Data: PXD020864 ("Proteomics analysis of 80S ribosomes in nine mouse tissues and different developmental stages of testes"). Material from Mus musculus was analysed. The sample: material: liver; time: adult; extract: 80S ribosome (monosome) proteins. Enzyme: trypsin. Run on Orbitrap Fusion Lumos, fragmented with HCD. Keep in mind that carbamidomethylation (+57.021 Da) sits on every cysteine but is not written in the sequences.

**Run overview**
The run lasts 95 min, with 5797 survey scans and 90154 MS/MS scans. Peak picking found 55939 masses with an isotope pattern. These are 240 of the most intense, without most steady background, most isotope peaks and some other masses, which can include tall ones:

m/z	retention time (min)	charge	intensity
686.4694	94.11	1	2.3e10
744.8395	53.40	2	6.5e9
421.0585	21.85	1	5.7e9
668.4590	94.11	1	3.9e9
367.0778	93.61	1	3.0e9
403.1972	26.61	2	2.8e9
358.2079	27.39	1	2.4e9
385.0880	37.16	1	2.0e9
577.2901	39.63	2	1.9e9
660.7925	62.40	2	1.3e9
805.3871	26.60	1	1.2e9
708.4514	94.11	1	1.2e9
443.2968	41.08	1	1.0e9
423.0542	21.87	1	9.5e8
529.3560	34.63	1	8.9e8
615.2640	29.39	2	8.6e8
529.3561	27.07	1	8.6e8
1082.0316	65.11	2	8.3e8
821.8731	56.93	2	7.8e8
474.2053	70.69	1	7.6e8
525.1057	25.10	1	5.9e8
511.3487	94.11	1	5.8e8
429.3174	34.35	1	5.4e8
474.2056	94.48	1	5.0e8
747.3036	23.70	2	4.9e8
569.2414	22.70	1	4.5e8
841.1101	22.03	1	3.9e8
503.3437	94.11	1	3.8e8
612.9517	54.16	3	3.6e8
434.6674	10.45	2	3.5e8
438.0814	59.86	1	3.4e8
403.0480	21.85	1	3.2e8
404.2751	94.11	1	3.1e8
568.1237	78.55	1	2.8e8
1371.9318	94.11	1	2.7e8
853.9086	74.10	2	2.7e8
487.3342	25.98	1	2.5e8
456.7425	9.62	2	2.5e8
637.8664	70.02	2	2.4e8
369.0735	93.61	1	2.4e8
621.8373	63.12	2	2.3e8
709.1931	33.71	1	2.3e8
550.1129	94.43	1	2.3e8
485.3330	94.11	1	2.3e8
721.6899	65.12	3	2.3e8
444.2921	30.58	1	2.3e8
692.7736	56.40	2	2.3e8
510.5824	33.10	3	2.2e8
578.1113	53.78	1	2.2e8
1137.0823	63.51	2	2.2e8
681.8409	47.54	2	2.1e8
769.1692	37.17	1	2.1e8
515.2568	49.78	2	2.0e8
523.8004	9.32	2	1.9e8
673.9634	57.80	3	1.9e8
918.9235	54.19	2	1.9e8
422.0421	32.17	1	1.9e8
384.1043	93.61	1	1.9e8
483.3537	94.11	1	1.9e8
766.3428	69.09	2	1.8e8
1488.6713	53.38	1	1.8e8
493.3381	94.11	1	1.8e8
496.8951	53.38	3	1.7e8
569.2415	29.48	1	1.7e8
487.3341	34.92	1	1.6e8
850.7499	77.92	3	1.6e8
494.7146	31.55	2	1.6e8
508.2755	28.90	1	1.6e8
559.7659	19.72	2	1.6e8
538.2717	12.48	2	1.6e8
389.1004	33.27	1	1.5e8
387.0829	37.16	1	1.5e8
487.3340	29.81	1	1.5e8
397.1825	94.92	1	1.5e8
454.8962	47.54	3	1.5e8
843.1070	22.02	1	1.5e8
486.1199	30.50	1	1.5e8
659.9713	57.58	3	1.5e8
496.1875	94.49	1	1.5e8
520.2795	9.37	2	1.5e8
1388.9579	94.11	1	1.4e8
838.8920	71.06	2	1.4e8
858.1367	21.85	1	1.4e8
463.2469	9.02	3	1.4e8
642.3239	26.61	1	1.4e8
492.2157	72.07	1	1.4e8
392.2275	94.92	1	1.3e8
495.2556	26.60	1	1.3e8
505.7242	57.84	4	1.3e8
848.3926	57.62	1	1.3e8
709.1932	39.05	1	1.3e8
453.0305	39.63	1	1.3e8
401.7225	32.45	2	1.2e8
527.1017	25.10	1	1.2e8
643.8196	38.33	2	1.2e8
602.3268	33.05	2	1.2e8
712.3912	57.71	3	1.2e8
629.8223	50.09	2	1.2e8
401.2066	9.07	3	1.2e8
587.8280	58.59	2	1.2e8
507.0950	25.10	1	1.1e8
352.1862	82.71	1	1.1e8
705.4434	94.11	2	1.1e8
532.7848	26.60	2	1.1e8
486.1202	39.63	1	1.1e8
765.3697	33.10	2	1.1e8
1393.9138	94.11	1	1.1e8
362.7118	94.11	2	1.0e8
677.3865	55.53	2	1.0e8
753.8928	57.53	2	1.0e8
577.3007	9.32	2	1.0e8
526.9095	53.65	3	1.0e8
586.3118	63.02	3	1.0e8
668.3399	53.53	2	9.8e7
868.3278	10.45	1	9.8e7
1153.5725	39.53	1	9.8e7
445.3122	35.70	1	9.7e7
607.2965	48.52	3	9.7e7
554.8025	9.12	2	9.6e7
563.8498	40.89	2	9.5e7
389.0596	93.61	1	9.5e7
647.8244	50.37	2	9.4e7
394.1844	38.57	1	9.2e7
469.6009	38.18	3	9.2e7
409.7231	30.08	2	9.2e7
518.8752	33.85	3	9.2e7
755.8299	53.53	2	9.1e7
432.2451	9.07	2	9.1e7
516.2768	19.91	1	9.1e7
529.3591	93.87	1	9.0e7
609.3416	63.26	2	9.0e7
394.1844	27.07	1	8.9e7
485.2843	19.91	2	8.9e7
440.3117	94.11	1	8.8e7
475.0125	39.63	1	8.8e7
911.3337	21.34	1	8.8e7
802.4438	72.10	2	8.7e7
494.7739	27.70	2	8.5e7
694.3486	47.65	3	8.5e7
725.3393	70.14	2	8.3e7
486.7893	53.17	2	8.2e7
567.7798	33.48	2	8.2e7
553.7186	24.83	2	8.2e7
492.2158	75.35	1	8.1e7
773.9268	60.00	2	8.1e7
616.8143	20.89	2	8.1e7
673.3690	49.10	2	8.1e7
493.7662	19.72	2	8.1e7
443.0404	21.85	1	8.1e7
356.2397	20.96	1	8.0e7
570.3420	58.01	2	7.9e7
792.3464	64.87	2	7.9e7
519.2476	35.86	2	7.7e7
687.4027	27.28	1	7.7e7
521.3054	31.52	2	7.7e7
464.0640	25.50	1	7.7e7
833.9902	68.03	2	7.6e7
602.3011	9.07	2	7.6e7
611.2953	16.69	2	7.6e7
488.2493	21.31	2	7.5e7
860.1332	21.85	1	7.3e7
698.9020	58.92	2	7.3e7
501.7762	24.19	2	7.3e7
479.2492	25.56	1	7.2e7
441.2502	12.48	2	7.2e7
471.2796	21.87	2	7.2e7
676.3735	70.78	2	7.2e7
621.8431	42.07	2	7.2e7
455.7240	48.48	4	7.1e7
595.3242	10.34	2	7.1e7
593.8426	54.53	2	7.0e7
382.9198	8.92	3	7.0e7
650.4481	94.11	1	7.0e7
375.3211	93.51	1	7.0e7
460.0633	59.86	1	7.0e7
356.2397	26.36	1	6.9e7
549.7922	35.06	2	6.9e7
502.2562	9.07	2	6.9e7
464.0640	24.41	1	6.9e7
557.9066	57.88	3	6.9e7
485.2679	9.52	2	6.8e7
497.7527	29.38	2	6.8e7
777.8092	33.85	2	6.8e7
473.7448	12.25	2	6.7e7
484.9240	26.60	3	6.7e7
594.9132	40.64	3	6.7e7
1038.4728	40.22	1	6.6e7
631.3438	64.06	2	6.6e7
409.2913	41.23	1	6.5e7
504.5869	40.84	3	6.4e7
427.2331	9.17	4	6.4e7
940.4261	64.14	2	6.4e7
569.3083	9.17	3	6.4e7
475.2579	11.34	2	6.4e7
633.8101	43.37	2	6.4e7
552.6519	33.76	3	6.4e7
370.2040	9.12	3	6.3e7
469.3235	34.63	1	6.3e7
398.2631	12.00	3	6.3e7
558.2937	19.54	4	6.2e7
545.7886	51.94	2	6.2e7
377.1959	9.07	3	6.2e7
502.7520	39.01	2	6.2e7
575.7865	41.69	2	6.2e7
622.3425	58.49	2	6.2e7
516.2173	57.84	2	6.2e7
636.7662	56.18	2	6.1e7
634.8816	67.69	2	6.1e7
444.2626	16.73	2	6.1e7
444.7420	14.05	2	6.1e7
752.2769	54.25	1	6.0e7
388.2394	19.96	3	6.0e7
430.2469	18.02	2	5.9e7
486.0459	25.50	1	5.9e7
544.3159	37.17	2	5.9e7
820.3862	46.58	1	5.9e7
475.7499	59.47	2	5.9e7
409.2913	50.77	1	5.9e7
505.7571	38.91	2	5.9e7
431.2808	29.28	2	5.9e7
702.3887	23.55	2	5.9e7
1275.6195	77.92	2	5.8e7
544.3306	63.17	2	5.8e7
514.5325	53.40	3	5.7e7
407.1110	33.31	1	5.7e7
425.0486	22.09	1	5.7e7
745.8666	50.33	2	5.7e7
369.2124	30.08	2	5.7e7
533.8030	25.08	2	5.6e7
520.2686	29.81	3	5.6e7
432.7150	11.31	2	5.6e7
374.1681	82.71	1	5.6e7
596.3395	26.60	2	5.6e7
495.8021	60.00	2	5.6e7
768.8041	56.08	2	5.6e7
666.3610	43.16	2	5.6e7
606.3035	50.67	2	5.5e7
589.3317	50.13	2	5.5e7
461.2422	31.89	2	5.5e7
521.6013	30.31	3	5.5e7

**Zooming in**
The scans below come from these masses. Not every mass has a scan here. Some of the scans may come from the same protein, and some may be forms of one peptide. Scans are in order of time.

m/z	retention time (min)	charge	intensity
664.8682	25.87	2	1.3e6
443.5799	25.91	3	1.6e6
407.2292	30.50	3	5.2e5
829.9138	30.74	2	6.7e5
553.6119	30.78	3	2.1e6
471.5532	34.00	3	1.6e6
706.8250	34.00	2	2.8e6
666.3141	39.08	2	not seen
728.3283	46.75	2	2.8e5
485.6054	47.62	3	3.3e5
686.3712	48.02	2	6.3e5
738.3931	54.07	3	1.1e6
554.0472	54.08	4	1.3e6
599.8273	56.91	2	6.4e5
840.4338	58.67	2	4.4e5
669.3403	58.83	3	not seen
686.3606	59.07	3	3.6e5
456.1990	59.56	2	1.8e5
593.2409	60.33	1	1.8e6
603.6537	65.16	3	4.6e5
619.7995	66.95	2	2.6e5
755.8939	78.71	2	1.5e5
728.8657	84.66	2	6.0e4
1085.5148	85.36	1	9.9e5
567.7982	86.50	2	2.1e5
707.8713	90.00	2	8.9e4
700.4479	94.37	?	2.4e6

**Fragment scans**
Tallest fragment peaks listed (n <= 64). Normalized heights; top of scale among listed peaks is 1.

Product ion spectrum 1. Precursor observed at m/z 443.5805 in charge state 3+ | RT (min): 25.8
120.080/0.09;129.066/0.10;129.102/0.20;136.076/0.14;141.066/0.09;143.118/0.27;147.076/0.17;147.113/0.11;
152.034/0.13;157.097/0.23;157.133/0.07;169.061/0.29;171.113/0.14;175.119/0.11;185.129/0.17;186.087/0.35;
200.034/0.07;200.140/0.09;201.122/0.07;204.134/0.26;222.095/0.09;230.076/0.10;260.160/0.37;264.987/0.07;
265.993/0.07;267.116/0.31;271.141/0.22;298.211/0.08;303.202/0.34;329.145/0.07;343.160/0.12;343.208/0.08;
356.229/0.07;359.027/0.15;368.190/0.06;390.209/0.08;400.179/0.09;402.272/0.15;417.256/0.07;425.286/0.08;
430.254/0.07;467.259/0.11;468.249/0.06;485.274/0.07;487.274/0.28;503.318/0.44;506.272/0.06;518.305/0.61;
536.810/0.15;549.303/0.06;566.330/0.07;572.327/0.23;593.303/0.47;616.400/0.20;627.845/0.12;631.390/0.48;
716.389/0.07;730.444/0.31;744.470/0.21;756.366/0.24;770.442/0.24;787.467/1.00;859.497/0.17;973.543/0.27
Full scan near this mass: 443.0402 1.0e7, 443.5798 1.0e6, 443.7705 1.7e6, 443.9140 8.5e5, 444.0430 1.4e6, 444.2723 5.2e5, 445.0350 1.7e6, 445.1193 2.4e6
Interpreted peaks: 147.113 is y1 +K, 417.256 is y3 +NR, 518.305 is y4 +T, 631.390 is y5 +I, 744.470 is y6 +L, 859.497 is y7 +D, 430.254 is y7++, 973.543 is y8 +N, 487.274 is y8++, 536.810 is y9++ +V, 572.327 is y10++ +A, 186.087 is b2 +GQ, 129.102 is y1-H2O, 627.845 is y11-NH3++, 169.061 is b2-NH3, 329.145 is int(VND), 343.160 is int(NDL), 400.179 is int(AVND)
Peptide candidates:
1. GQAVNDLITNRK - 99%

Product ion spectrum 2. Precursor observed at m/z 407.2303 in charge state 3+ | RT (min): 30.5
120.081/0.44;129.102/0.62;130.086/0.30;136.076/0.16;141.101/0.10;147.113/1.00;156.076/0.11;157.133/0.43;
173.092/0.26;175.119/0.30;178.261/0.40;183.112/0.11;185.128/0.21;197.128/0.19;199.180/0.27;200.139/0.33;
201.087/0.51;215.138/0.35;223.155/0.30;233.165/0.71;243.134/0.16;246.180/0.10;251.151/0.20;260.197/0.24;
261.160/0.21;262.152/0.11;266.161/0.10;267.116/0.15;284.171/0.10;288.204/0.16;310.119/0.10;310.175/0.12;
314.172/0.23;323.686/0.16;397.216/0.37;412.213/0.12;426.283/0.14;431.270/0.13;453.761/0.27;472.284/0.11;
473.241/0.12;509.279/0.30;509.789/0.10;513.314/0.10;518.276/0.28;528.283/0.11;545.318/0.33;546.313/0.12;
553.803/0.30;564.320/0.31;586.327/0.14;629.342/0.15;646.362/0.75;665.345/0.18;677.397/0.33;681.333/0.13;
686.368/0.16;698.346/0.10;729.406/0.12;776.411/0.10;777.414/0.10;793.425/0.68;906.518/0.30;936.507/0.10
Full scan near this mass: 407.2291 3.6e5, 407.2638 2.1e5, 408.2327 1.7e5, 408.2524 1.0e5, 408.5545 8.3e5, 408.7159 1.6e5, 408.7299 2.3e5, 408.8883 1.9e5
Interpreted peaks: 147.113 is y1 +K, 431.270 is y3 +QR, 545.318 is y4 +N, 646.362 is y5 +T, 323.686 is y5++, 793.425 is y6 +F, 397.216 is y6++, 906.518 is y7 +L, 453.761 is y7++, 518.276 is y8++ +E, 553.803 is y9++ +A, 185.128 is b2 +LA, 314.172 is b3 +E, 129.102 is y1-H2O, 130.086 is y1-NH3, 528.283 is y4-NH3, 629.342 is y5-NH3, 776.411 is y6-NH3, 509.279 is y8-H2O++, 157.133 is a2, 173.092 is int(AE-CO), 201.087 is int(AE), 215.138 is int(EL-CO), 233.165 is int(LF-CO), 243.134 is int(EL), 261.160 is int(LF), 120.081 is imm(F)
Peptide candidates:
1. LAELFTNQRK - 99%

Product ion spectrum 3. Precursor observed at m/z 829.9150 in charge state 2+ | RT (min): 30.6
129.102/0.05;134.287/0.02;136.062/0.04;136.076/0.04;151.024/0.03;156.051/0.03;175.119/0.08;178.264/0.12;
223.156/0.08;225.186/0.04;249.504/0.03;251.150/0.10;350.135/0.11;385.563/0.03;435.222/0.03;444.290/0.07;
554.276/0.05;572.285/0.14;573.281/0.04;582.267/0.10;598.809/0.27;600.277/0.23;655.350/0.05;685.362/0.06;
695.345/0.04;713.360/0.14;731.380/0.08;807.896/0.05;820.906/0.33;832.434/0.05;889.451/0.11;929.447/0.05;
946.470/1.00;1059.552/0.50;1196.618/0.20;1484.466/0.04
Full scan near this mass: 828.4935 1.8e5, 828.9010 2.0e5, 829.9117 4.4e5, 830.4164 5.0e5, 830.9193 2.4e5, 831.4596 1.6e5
Interpreted peaks: 175.119 is y1 +R, 731.380 is y6, 832.434 is y7 +T, 889.451 is y8 +G, 946.470 is y9 +G, 1059.552 is y10 +I, 1196.618 is y11 +H, 598.809 is y11++, 655.350 is y12++ +L, 350.135 is b3 +EGY, 600.277 is b5 +LH, 713.360 is b6 +I, 929.447 is y9-NH3, 582.267 is b5-H2O, 695.345 is b6-H2O, 572.285 is a5, 685.362 is a6, 820.906 is precursor-H2O++, 223.156 is int(LH-CO), 251.150 is int(LH), 136.076 is imm(Y)
Peptide candidates:
1. EGYLHIGGTTQQAQR - 99%

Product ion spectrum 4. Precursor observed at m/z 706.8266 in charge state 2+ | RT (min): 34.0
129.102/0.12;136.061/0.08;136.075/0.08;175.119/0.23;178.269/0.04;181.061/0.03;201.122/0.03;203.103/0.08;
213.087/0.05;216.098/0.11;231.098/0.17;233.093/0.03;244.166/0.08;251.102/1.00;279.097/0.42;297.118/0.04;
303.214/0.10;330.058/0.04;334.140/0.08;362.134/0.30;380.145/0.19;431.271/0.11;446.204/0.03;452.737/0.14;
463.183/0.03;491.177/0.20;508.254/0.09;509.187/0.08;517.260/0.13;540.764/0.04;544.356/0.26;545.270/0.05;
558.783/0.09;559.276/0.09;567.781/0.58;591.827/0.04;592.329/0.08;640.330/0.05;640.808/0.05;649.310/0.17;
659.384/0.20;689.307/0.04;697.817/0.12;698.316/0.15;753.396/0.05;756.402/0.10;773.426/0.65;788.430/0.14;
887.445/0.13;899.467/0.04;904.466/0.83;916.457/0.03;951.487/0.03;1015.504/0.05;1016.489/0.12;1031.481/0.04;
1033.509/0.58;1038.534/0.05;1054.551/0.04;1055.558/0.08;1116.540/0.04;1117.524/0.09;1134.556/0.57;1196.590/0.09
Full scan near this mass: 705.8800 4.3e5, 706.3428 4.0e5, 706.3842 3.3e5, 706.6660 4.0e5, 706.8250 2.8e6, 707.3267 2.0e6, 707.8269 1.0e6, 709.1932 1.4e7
Interpreted peaks: 175.119 is y1 +R, 303.214 is y2 +K, 431.271 is y3 +Q, 544.356 is y4 +L, 659.384 is y5 +D, 773.426 is y6 +N, 904.466 is y7 +M, 452.737 is y7++, 1033.509 is y8 +E, 517.260 is y8++, 1134.556 is y9 +T, 567.781 is y9++, 649.310 is y10++ +Y, 279.097 is b2 +DY, 380.145 is b3 +T, 509.187 is b4 +E, 756.402 is y6-NH3, 887.445 is y7-NH3, 1015.504 is y8-H2O, 1016.489 is y8-NH3, 508.254 is y8-H2O++, 1116.540 is y9-H2O, 1117.524 is y9-NH3, 362.134 is b3-H2O, 491.177 is b4-H2O, 251.102 is a2, 697.817 is precursor-H2O++, 698.316 is precursor-NH3++, 203.103 is int(TE-CO), 213.087 is int(TE-H2O), 231.098 is int(TE), 136.075 is imm(Y)
Peptide candidates:
1. DYTEMNDLQKR - 99%

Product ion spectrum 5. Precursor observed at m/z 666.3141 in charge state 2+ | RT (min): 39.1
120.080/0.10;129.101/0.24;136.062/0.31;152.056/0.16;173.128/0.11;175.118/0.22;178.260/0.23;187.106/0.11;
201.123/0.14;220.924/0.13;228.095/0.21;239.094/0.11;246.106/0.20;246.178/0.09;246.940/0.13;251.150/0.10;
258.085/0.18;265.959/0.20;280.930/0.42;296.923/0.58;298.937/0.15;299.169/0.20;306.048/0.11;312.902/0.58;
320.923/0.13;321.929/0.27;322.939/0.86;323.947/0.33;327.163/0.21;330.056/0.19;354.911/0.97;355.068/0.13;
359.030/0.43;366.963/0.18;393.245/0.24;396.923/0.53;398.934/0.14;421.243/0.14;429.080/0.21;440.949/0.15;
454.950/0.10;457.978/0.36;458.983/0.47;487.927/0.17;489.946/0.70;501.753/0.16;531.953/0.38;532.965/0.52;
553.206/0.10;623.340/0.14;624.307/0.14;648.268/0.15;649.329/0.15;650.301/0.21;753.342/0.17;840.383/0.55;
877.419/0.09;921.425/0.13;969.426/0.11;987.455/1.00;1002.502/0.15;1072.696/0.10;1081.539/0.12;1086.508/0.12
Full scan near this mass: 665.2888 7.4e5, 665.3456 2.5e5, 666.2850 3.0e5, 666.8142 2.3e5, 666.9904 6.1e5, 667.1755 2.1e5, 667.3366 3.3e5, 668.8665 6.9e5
Interpreted peaks: 175.118 is y1 +R, 624.307 is y5, 753.342 is y6 +E, 840.383 is y7 +S, 987.455 is y8 +F, 1086.508 is y9 +V, 246.106 is b3 +SGT, 969.426 is y8-H2O, 228.095 is b3-H2O, 327.163 is b4-H2O, 120.080 is imm(F)
Peptide candidates:
1. SGTVFSENTAYR - 99%

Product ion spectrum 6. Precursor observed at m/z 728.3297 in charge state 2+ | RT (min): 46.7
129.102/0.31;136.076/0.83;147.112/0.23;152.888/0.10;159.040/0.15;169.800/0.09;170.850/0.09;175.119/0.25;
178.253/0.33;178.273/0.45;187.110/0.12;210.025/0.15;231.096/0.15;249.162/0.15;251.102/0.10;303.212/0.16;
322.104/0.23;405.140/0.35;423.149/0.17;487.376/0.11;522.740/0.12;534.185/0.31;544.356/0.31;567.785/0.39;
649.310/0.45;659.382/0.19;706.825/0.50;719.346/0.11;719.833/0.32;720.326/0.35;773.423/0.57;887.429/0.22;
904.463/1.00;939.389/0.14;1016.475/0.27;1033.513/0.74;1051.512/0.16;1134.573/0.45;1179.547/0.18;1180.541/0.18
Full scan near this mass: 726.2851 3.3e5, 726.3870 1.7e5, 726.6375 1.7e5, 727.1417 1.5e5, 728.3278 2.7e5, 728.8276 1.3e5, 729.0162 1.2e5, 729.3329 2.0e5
Against scan 4, this peptide measures about 43.01 Da heavier. Shared peaks include scan 4's y4, y5, y6, y7, y8, y9, y9++ and y10++. Moved by the same mass: that scan's b2 to 322.104, b3 to 423.149.
Interpreted peaks: 175.119 is y1 +R, 303.212 is y2 +K, 544.356 is y4 +LQ, 659.382 is y5 +D, 773.423 is y6 +N, 904.463 is y7 +M, 1033.513 is y8 +E, 1134.573 is y9 +T, 567.785 is y9++, 649.310 is y10++ +Y, 159.040 is b1 +[Carbamyl]-D, 322.104 is b2 +Y, 423.149 is b3 +T, 887.429 is y7-NH3, 1016.475 is y8-NH3, 405.140 is b3-H2O, 534.185 is b4-H2O, 231.096 is int(TE), 136.076 is imm(Y)
Peptide candidates:
1. [Carbamyl]-DYTEMNDLQKR - 85%
2. something unlisted - 15%

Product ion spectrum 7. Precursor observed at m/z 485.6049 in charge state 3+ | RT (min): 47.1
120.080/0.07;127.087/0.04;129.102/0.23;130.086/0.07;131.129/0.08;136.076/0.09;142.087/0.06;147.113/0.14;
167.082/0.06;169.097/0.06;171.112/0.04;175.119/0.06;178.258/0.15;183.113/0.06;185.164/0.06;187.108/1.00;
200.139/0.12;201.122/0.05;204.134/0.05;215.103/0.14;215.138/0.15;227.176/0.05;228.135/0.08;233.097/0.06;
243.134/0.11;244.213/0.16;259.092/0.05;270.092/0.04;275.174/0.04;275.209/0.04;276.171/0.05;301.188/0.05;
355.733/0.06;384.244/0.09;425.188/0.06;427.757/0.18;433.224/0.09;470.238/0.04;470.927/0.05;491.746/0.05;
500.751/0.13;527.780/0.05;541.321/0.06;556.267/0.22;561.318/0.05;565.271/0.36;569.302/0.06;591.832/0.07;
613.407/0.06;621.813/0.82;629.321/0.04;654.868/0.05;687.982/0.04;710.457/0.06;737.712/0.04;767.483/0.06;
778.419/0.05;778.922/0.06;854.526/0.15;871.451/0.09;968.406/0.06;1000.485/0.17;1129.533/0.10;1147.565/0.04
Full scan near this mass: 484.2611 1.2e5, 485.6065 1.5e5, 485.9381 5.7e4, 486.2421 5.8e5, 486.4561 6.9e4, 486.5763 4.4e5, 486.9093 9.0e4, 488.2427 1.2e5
Interpreted peaks: 147.113 is y1 +K, 204.134 is y2 +G, 275.174 is y3 +A, 613.407 is y6 +PLK, 710.457 is y7 +P, 355.733 is y7++, 767.483 is y8 +G, 384.244 is y8++, 854.526 is y9 +S, 427.757 is y9++, 541.321 is y11++ +NI, 129.102 is y1-H2O, 130.086 is y1-NH3, 187.108 is y2-NH3, 654.868 is y13-NH3++, 233.097 is a2
Peptide candidates:
1. EMLNISGPPLKAGK - 99%

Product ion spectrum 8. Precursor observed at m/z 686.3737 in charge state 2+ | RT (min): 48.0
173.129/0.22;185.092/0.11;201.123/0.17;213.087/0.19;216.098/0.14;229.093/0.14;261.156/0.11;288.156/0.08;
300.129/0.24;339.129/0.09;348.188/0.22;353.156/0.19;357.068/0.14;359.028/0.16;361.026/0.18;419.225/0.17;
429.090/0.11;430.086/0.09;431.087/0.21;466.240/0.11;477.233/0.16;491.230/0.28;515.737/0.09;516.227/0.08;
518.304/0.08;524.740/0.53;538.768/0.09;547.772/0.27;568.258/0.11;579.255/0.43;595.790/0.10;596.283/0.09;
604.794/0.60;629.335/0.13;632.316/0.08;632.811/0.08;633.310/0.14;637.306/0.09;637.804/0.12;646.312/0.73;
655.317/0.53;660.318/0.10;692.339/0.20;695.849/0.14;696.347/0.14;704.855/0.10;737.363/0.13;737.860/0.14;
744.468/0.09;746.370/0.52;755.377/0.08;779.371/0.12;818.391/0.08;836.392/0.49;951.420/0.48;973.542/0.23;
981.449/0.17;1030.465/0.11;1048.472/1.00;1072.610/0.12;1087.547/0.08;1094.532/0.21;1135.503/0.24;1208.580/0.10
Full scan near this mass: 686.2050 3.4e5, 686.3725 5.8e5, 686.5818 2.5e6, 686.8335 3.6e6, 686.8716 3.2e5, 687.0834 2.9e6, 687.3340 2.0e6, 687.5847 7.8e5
Interpreted peaks: nothing assigned
Peptide candidates: no reliable match

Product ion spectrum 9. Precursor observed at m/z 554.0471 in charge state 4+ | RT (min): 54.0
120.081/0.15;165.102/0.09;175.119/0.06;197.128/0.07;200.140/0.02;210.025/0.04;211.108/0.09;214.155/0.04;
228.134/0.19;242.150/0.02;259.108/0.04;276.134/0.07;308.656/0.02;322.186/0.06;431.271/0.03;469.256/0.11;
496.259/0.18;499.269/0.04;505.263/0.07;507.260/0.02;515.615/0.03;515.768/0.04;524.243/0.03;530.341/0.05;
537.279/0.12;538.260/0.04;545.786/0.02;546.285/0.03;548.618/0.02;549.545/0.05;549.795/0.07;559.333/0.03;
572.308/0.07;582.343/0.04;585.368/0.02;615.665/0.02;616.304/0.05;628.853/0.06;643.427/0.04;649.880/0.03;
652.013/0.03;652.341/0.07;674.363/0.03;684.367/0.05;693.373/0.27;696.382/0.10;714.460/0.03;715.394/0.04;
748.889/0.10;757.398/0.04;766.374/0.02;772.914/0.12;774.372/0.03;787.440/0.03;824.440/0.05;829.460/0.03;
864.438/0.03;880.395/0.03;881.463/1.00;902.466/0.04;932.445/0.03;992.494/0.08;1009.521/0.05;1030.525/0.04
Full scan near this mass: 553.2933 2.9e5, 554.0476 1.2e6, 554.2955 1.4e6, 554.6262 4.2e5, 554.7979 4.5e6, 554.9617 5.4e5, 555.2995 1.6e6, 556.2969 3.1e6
Interpreted peaks: 175.119 is y1 +R, 431.271 is y3 +QK, 530.341 is y4 +V, 643.427 is y5 +L, 714.460 is y6 +A, 585.368 is y10++, 649.880 is y11++ +E, 715.394 is y12++ +M, 772.914 is y13++ +D, 515.615 is y13+++, 829.460 is y14++ +I, 242.150 is b2 +QI, 538.260 is b5-H2O, 766.374 is b7-H2O, 214.155 is a2, 549.545 is precursor-H2O++++, 549.795 is precursor-NH3++++
Peptide candidates:
1. QIQDAIDMEKAQQALVQKR - 99%
Likely co-fragmented peptide: VQGQNLFFR, 2+, precursor 554.80. Ions: 228.134 is b2, 322.186 is y2, 469.256 is y3, 582.343 is y4, 696.382 is y5, 824.440 is y6, 881.463 is y7, 1009.521 is y8

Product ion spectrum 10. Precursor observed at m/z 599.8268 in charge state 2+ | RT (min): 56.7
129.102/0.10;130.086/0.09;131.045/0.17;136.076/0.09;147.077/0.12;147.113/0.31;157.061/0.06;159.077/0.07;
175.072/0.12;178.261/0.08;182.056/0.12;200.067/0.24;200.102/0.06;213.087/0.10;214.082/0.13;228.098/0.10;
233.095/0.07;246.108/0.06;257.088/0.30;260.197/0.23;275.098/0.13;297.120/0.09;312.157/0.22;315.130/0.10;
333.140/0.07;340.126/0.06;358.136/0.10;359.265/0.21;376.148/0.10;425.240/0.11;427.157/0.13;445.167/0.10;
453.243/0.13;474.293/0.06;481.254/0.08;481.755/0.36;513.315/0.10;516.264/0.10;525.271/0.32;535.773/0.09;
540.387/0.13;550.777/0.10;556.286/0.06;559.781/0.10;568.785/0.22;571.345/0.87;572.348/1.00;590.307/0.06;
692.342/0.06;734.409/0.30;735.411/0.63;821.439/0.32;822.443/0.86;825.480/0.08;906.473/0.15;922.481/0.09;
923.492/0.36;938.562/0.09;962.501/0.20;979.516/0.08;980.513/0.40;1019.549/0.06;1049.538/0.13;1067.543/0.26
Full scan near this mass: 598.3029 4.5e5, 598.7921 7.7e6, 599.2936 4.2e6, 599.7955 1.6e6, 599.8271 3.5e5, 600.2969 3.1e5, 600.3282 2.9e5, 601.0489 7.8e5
Interpreted peaks: 147.113 is y1 +K, 260.197 is y2 +L, 825.480 is y8, 938.562 is y9 +L, 129.102 is y1-H2O, 130.086 is y1-NH3, 233.095 is a2
Peptide candidates:
1. EMLNISGPPLK - 90%

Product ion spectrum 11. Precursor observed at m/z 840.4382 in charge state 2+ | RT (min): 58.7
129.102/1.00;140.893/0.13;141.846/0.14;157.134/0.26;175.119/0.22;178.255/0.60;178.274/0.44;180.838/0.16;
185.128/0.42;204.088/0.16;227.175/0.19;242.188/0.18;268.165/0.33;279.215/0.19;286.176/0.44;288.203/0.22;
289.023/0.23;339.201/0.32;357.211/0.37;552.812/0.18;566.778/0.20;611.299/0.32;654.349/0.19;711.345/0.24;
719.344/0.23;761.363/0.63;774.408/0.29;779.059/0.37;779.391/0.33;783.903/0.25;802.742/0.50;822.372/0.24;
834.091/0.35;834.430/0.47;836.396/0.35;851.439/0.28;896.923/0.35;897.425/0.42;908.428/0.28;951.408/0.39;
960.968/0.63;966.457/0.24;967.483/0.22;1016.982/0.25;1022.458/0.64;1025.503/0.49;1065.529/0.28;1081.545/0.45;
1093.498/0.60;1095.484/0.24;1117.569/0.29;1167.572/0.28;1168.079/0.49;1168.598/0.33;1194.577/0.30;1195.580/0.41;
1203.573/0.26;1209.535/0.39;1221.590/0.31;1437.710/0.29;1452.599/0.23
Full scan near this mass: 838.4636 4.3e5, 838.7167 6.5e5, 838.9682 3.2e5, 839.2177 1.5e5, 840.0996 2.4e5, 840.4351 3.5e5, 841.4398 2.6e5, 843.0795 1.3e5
Interpreted peaks: 175.119 is y1 +R, 288.203 is y2 +L, 851.439 is y6, 966.457 is y7 +D, 1065.529 is y8 +V, 1194.577 is y9 +E, 1437.710 is y11 +DK, 719.344 is y11++, 242.188 is b2 +LK, 357.211 is b3 +D, 834.430 is y6-NH3, 774.408 is y12-H2O++, 339.201 is b3-H2O, 1195.580 is y9 isotope
Peptide candidates:
1. LKDKEVDFWTELR selected as M+1 - 90%

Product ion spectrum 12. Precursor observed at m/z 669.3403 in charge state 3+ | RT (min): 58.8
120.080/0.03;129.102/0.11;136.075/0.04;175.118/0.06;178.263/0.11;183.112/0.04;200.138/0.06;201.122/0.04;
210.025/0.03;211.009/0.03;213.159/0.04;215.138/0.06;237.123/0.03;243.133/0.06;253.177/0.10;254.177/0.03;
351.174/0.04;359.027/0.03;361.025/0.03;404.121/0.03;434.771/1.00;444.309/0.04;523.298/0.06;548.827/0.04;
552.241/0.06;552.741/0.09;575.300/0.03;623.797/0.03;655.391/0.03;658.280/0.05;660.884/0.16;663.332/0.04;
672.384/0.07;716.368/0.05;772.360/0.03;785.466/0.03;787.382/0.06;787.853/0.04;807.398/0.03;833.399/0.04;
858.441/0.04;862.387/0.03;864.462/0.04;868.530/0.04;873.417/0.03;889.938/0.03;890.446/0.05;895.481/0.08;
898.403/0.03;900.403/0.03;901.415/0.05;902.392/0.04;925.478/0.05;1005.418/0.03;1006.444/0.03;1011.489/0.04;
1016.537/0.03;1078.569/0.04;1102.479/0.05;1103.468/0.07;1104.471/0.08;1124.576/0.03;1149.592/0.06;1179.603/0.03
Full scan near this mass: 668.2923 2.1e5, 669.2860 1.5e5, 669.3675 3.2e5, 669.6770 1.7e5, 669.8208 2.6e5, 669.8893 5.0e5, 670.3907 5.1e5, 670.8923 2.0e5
Interpreted peaks: 175.118 is y1 +R, 523.298 is y4 +GKY, 864.462 is y7 +NNL, 1078.569 is y9 +DV, 1149.592 is y10 +A, 575.300 is y10++, 833.399 is y14++, 889.938 is y15++ +I, 200.138 is a2, 663.332 is precursor-H2O+++, 136.075 is imm(Y), 890.446 is y15++ isotope
Peptide candidates:
1. QVIDCQLADVNNLGKYR - 90%

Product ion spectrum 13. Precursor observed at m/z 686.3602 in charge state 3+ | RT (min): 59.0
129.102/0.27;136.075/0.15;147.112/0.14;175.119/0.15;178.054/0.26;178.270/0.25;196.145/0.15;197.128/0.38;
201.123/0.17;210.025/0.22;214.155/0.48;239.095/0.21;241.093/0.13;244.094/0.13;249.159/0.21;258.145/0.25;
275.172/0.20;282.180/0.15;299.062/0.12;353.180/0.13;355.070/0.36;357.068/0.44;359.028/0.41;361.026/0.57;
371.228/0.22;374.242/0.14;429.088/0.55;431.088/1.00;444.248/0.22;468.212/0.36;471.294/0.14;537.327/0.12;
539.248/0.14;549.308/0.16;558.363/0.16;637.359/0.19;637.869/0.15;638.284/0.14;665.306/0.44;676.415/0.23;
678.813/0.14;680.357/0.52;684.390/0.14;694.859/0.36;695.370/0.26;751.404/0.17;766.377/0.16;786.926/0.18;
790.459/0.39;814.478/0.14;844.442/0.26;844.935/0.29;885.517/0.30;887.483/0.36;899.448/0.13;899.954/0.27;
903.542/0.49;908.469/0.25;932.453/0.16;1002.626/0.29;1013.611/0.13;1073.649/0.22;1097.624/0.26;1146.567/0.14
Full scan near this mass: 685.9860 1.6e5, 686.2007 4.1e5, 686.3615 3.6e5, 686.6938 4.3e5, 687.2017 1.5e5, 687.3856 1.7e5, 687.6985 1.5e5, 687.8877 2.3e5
Compared with scan 9, the neutral mass is about 156.10 Da lighter. Moved by the same mass, divided by the ion's charge: that scan's y3 to 275.172 (y2 here), y4 to 374.242 (y3 here), y6 to 558.363 (y5 here), y13++ to 694.859 (y12++ here), y14++ to 751.404 (y13++ here).
Interpreted peaks: 147.112 is y1 +K, 275.172 is y2 +Q, 374.242 is y3 +V, 558.363 is y5 +AL, 814.478 is y7 +QQ, 885.517 is y8 +A, 1013.611 is y9 +K, 637.359 is y11++ +ME, 694.859 is y12++ +D, 751.404 is y13++ +I, 786.926 is y14++ +A, 844.442 is y15++ +D, 908.469 is y16++ +Q, 129.102 is y1-H2O, 258.145 is y2-NH3, 899.448 is y16-H2O++, 899.954 is y16-NH3++, 353.180 is b3-NH3, 468.212 is b4-NH3, 539.248 is b5-NH3, 766.377 is b7-H2O, 214.155 is a2, 680.357 is precursor-H2O+++
Peptide candidates:
1. QIQDAIDMEKAQQALVQK - 99%
Likely co-fragmented peptide: VSLAVLNPYIKR, 2+, precursor 686.92. Ions: 175.119 is y1, 371.228 is b4, 676.415 is y5, 790.459 is y6, 903.542 is y7, 1073.649 is y9

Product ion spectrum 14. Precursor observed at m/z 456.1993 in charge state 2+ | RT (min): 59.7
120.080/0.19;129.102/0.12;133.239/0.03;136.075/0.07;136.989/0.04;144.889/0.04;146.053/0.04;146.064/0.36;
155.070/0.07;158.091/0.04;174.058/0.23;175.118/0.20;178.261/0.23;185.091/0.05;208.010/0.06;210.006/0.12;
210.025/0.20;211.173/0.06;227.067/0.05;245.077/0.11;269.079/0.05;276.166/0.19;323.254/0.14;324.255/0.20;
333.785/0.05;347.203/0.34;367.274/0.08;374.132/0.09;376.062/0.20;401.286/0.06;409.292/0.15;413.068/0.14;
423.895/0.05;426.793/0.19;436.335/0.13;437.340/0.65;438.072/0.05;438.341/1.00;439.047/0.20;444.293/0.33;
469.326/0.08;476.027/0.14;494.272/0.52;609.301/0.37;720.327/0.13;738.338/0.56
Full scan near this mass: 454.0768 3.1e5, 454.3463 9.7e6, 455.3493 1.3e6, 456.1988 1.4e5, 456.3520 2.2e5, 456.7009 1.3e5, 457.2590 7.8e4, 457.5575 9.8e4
Interpreted peaks: 175.118 is y1 +R, 276.166 is y2 +T, 347.203 is y3 +A, 494.272 is y4 +F, 609.301 is y5 +D, 738.338 is y6 +E, 174.058 is b1 +[Acetyl]-M, 158.091 is y1-NH3, 720.327 is y6-H2O, 146.064 is a1, 120.080 is imm(F)
Peptide candidates:
1. [Acetyl]-MEDFATR - 99%

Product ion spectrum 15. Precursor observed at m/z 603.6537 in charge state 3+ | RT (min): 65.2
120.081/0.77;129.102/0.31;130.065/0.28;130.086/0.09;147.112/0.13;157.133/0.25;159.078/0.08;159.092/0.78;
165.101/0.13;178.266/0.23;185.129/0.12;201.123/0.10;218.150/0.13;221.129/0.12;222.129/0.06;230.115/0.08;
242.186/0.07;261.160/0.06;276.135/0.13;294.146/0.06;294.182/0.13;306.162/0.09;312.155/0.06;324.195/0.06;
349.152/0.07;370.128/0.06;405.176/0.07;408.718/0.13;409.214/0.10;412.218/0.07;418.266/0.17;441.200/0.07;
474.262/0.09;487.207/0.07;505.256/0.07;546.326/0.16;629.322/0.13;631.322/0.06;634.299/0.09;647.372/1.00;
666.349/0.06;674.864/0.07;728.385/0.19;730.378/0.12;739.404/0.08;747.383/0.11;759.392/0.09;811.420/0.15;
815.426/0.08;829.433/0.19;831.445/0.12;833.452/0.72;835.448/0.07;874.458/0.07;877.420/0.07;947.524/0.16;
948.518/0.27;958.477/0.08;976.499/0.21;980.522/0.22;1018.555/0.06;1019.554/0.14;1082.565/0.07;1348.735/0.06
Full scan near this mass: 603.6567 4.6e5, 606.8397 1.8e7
Interpreted peaks: 147.112 is y1 +K, 218.150 is y2 +A, 418.266 is y4 +SL, 546.326 is y5 +Q, 647.372 is y6 +T, 833.452 is y7 +W, 980.522 is y8 +F, 242.186 is b2 +LK, 728.385 is b6, 829.433 is b7 +T, 976.499 is b8 +F, 129.102 is y1-H2O, 130.086 is y1-NH3, 201.123 is y2-NH3, 408.718 is y7-NH3++, 811.420 is b7-H2O, 157.133 is int(LA-CO), 185.129 is int(LA), 230.115 is int(TQ), 487.207 is int(EEEV), 120.081 is imm(F), 159.092 is imm(W)
Peptide candidates:
1. LKEEEVTFWTQSLAK - 99%

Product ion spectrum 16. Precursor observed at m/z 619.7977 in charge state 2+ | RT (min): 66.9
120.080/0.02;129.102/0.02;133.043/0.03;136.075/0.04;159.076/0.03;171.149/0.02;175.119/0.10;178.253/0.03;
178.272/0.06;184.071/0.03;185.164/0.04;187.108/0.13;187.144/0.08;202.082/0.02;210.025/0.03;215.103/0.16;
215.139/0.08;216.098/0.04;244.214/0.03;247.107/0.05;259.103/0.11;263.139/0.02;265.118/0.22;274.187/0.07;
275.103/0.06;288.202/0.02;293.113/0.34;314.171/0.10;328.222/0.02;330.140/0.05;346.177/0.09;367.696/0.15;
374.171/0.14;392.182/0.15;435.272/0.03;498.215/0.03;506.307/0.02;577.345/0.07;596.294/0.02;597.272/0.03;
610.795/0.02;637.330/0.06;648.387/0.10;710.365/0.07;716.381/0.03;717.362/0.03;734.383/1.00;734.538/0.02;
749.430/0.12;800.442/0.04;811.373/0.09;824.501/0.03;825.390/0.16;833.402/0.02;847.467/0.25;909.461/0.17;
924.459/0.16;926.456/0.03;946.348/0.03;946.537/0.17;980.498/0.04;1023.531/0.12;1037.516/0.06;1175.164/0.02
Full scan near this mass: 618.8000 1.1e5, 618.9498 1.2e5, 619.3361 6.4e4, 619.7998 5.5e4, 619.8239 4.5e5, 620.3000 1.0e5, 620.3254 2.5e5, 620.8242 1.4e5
Interpreted peaks: 175.119 is y1 +R, 288.202 is y2 +L, 435.272 is y3 +F, 506.307 is y4 +A, 577.345 is y5 +A, 648.387 is y6 +A, 749.430 is y7 +T, 909.461 is y8 +C, 980.498 is y9 +A, 1037.516 is y10 +G, 202.082 is b2 +[Carbamyl]-SA, 259.103 is b3 +G, 330.140 is b4 +A, 184.071 is b2-H2O, 610.795 is precursor-H2O++, 120.080 is imm(F), 133.043 is imm(C(cam))
Peptide candidates:
1. [Carbamyl]-SAGACTAAAFLR - 85%
2. something unlisted - 15%

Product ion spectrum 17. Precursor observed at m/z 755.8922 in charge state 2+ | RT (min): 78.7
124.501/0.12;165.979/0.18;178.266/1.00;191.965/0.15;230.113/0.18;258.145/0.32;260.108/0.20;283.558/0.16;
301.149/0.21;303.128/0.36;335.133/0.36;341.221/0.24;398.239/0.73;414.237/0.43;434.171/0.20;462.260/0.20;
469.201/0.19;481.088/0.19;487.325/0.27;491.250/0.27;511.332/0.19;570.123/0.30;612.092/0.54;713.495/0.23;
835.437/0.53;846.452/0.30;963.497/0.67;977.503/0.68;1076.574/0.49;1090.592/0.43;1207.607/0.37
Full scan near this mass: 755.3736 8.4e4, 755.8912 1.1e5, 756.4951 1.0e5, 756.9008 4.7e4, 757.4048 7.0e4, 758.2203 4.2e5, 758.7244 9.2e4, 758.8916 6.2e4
Interpreted peaks: 491.250 is y4, 846.452 is y7 +ELL, 977.503 is y8 +M, 1090.592 is y9 +L, 258.145 is b3 +VGT
Peptide candidates:
1. VGTYLMELLSEQK - 90%

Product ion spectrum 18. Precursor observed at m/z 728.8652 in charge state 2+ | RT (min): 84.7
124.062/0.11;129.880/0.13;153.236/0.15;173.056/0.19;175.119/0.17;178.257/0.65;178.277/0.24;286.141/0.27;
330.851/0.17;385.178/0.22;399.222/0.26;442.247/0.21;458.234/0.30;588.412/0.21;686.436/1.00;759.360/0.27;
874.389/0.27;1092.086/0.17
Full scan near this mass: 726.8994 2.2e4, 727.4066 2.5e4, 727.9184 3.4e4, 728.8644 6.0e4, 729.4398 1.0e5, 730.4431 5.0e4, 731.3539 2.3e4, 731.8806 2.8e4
Interpreted peaks: 175.119 is y1 +R, 458.234 is y4 +PEG, 759.360 is y7 +SVD, 874.389 is y8 +D, 173.056 is b1 +[Carbamyl]-E, 286.141 is b2 +L, 399.222 is b3 +L
Peptide candidates:
1. [Carbamyl]-ELLALDSVDPEGR - 90%

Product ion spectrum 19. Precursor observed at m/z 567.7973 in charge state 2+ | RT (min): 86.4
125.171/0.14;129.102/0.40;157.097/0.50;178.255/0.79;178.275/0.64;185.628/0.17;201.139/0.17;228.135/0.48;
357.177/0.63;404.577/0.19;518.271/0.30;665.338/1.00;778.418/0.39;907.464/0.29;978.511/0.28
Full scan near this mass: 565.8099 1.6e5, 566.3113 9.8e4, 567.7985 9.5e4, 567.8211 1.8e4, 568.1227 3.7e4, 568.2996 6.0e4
Interpreted peaks: 518.271 is y4, 665.338 is y5 +F, 778.418 is y6 +L, 907.464 is y7 +E, 978.511 is y8 +A, 157.097 is b1 +[Carbamyl]-L, 228.135 is b2 +A, 357.177 is b3 +E, 129.102 is a1
Peptide candidates:
1. [Carbamyl]-LAELFTNQR - 90%

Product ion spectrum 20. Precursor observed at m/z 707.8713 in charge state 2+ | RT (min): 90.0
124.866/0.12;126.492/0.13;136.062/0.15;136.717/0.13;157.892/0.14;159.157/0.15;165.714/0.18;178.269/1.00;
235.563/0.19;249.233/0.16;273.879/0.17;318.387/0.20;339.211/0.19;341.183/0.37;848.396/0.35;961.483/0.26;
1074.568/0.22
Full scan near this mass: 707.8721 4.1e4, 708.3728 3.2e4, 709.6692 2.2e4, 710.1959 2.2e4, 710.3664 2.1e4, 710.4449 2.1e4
Interpreted peaks: 848.396 is y7, 961.483 is y8 +I, 1074.568 is y9 +L, 341.183 is b4
Peptide candidates:
1. SGVPLIENGMIER - 90%

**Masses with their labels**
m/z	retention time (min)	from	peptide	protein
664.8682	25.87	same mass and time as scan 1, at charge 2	GQAVNDLITNRK	Ces1f
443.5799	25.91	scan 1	GQAVNDLITNRK	Ces1f
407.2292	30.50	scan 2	LAELFTNQRK	Ces1
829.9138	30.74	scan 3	EGYLHIGGTTQQAQR	Ces1f
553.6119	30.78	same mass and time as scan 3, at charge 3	EGYLHIGGTTQQAQR	Ces1f
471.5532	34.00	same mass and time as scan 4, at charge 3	DYTEMNDLQKR	Gpx1
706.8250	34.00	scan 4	DYTEMNDLQKR	Gpx1
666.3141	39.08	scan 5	SGTVFSENTAYR	Etnppl
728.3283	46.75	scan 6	[Carbamyl]-DYTEMNDLQKR	Gpx1
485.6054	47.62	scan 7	EMLNISGPPLKAGK	Lap3
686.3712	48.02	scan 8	unlabelled	-
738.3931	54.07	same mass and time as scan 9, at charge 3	QIQDAIDMEKAQQALVQKR	Atp5pb
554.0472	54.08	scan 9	QIQDAIDMEKAQQALVQKR	Atp5pb
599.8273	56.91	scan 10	EMLNISGPPLK	Lap3
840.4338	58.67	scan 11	LKDKEVDFWTELR selected as M+1	Ces1
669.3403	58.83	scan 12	QVIDCQLADVNNLGKYR	Lap3
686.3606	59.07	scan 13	QIQDAIDMEKAQQALVQK	Atp5pb
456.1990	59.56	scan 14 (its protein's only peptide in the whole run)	[Acetyl]-MEDFATR	Tmem243 (rests on one peptide)
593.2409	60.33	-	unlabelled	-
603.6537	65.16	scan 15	LKEEEVTFWTQSLAK	Ces1f
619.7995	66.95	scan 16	[Carbamyl]-SAGACTAAAFLR	Lap3
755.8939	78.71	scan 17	VGTYLMELLSEQK	Etnppl
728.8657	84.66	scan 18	[Carbamyl]-ELLALDSVDPEGR	Bag3
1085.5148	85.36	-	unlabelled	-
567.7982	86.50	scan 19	[Carbamyl]-LAELFTNQR	Ces1
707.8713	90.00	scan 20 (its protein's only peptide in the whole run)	SGVPLIENGMIER	Ptch2 (rests on one peptide)
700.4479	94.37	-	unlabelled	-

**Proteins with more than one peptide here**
- Scans 1, 3 and 15: 3 peptides of Carboxylesterase 1F (Ces1f, Q91WU0). These scans cover residues 94-105 and 522-551 of its 561 residues.
- Scans 2, 11 and 19: 3 peptides of Liver carboxylesterase 1 (Ces1, Q8VCC2). These scans cover residues 97-106 and 537-549 of its 565 residues.
- Scans 5 and 17: 2 peptides of Ethanolamine-phosphate phospho-lyase (Etnppl, Q8BWU8). These scans cover residues 339-351 and 444-455 of its 499 residues.
- Scans 7, 10, 12 and 16: 4 peptides of Cytosol aminopeptidase (Lap3, Q9CPY7). These scans cover residues 69-82 and 441-469 of its 519 residues.
- Scans 9 and 13: 2 peptides of ATP synthase peripheral stalk subunit b, mitochondrial (Atp5pb, Q9CQQ7). These scans cover residues 145-163 of its 256 residues.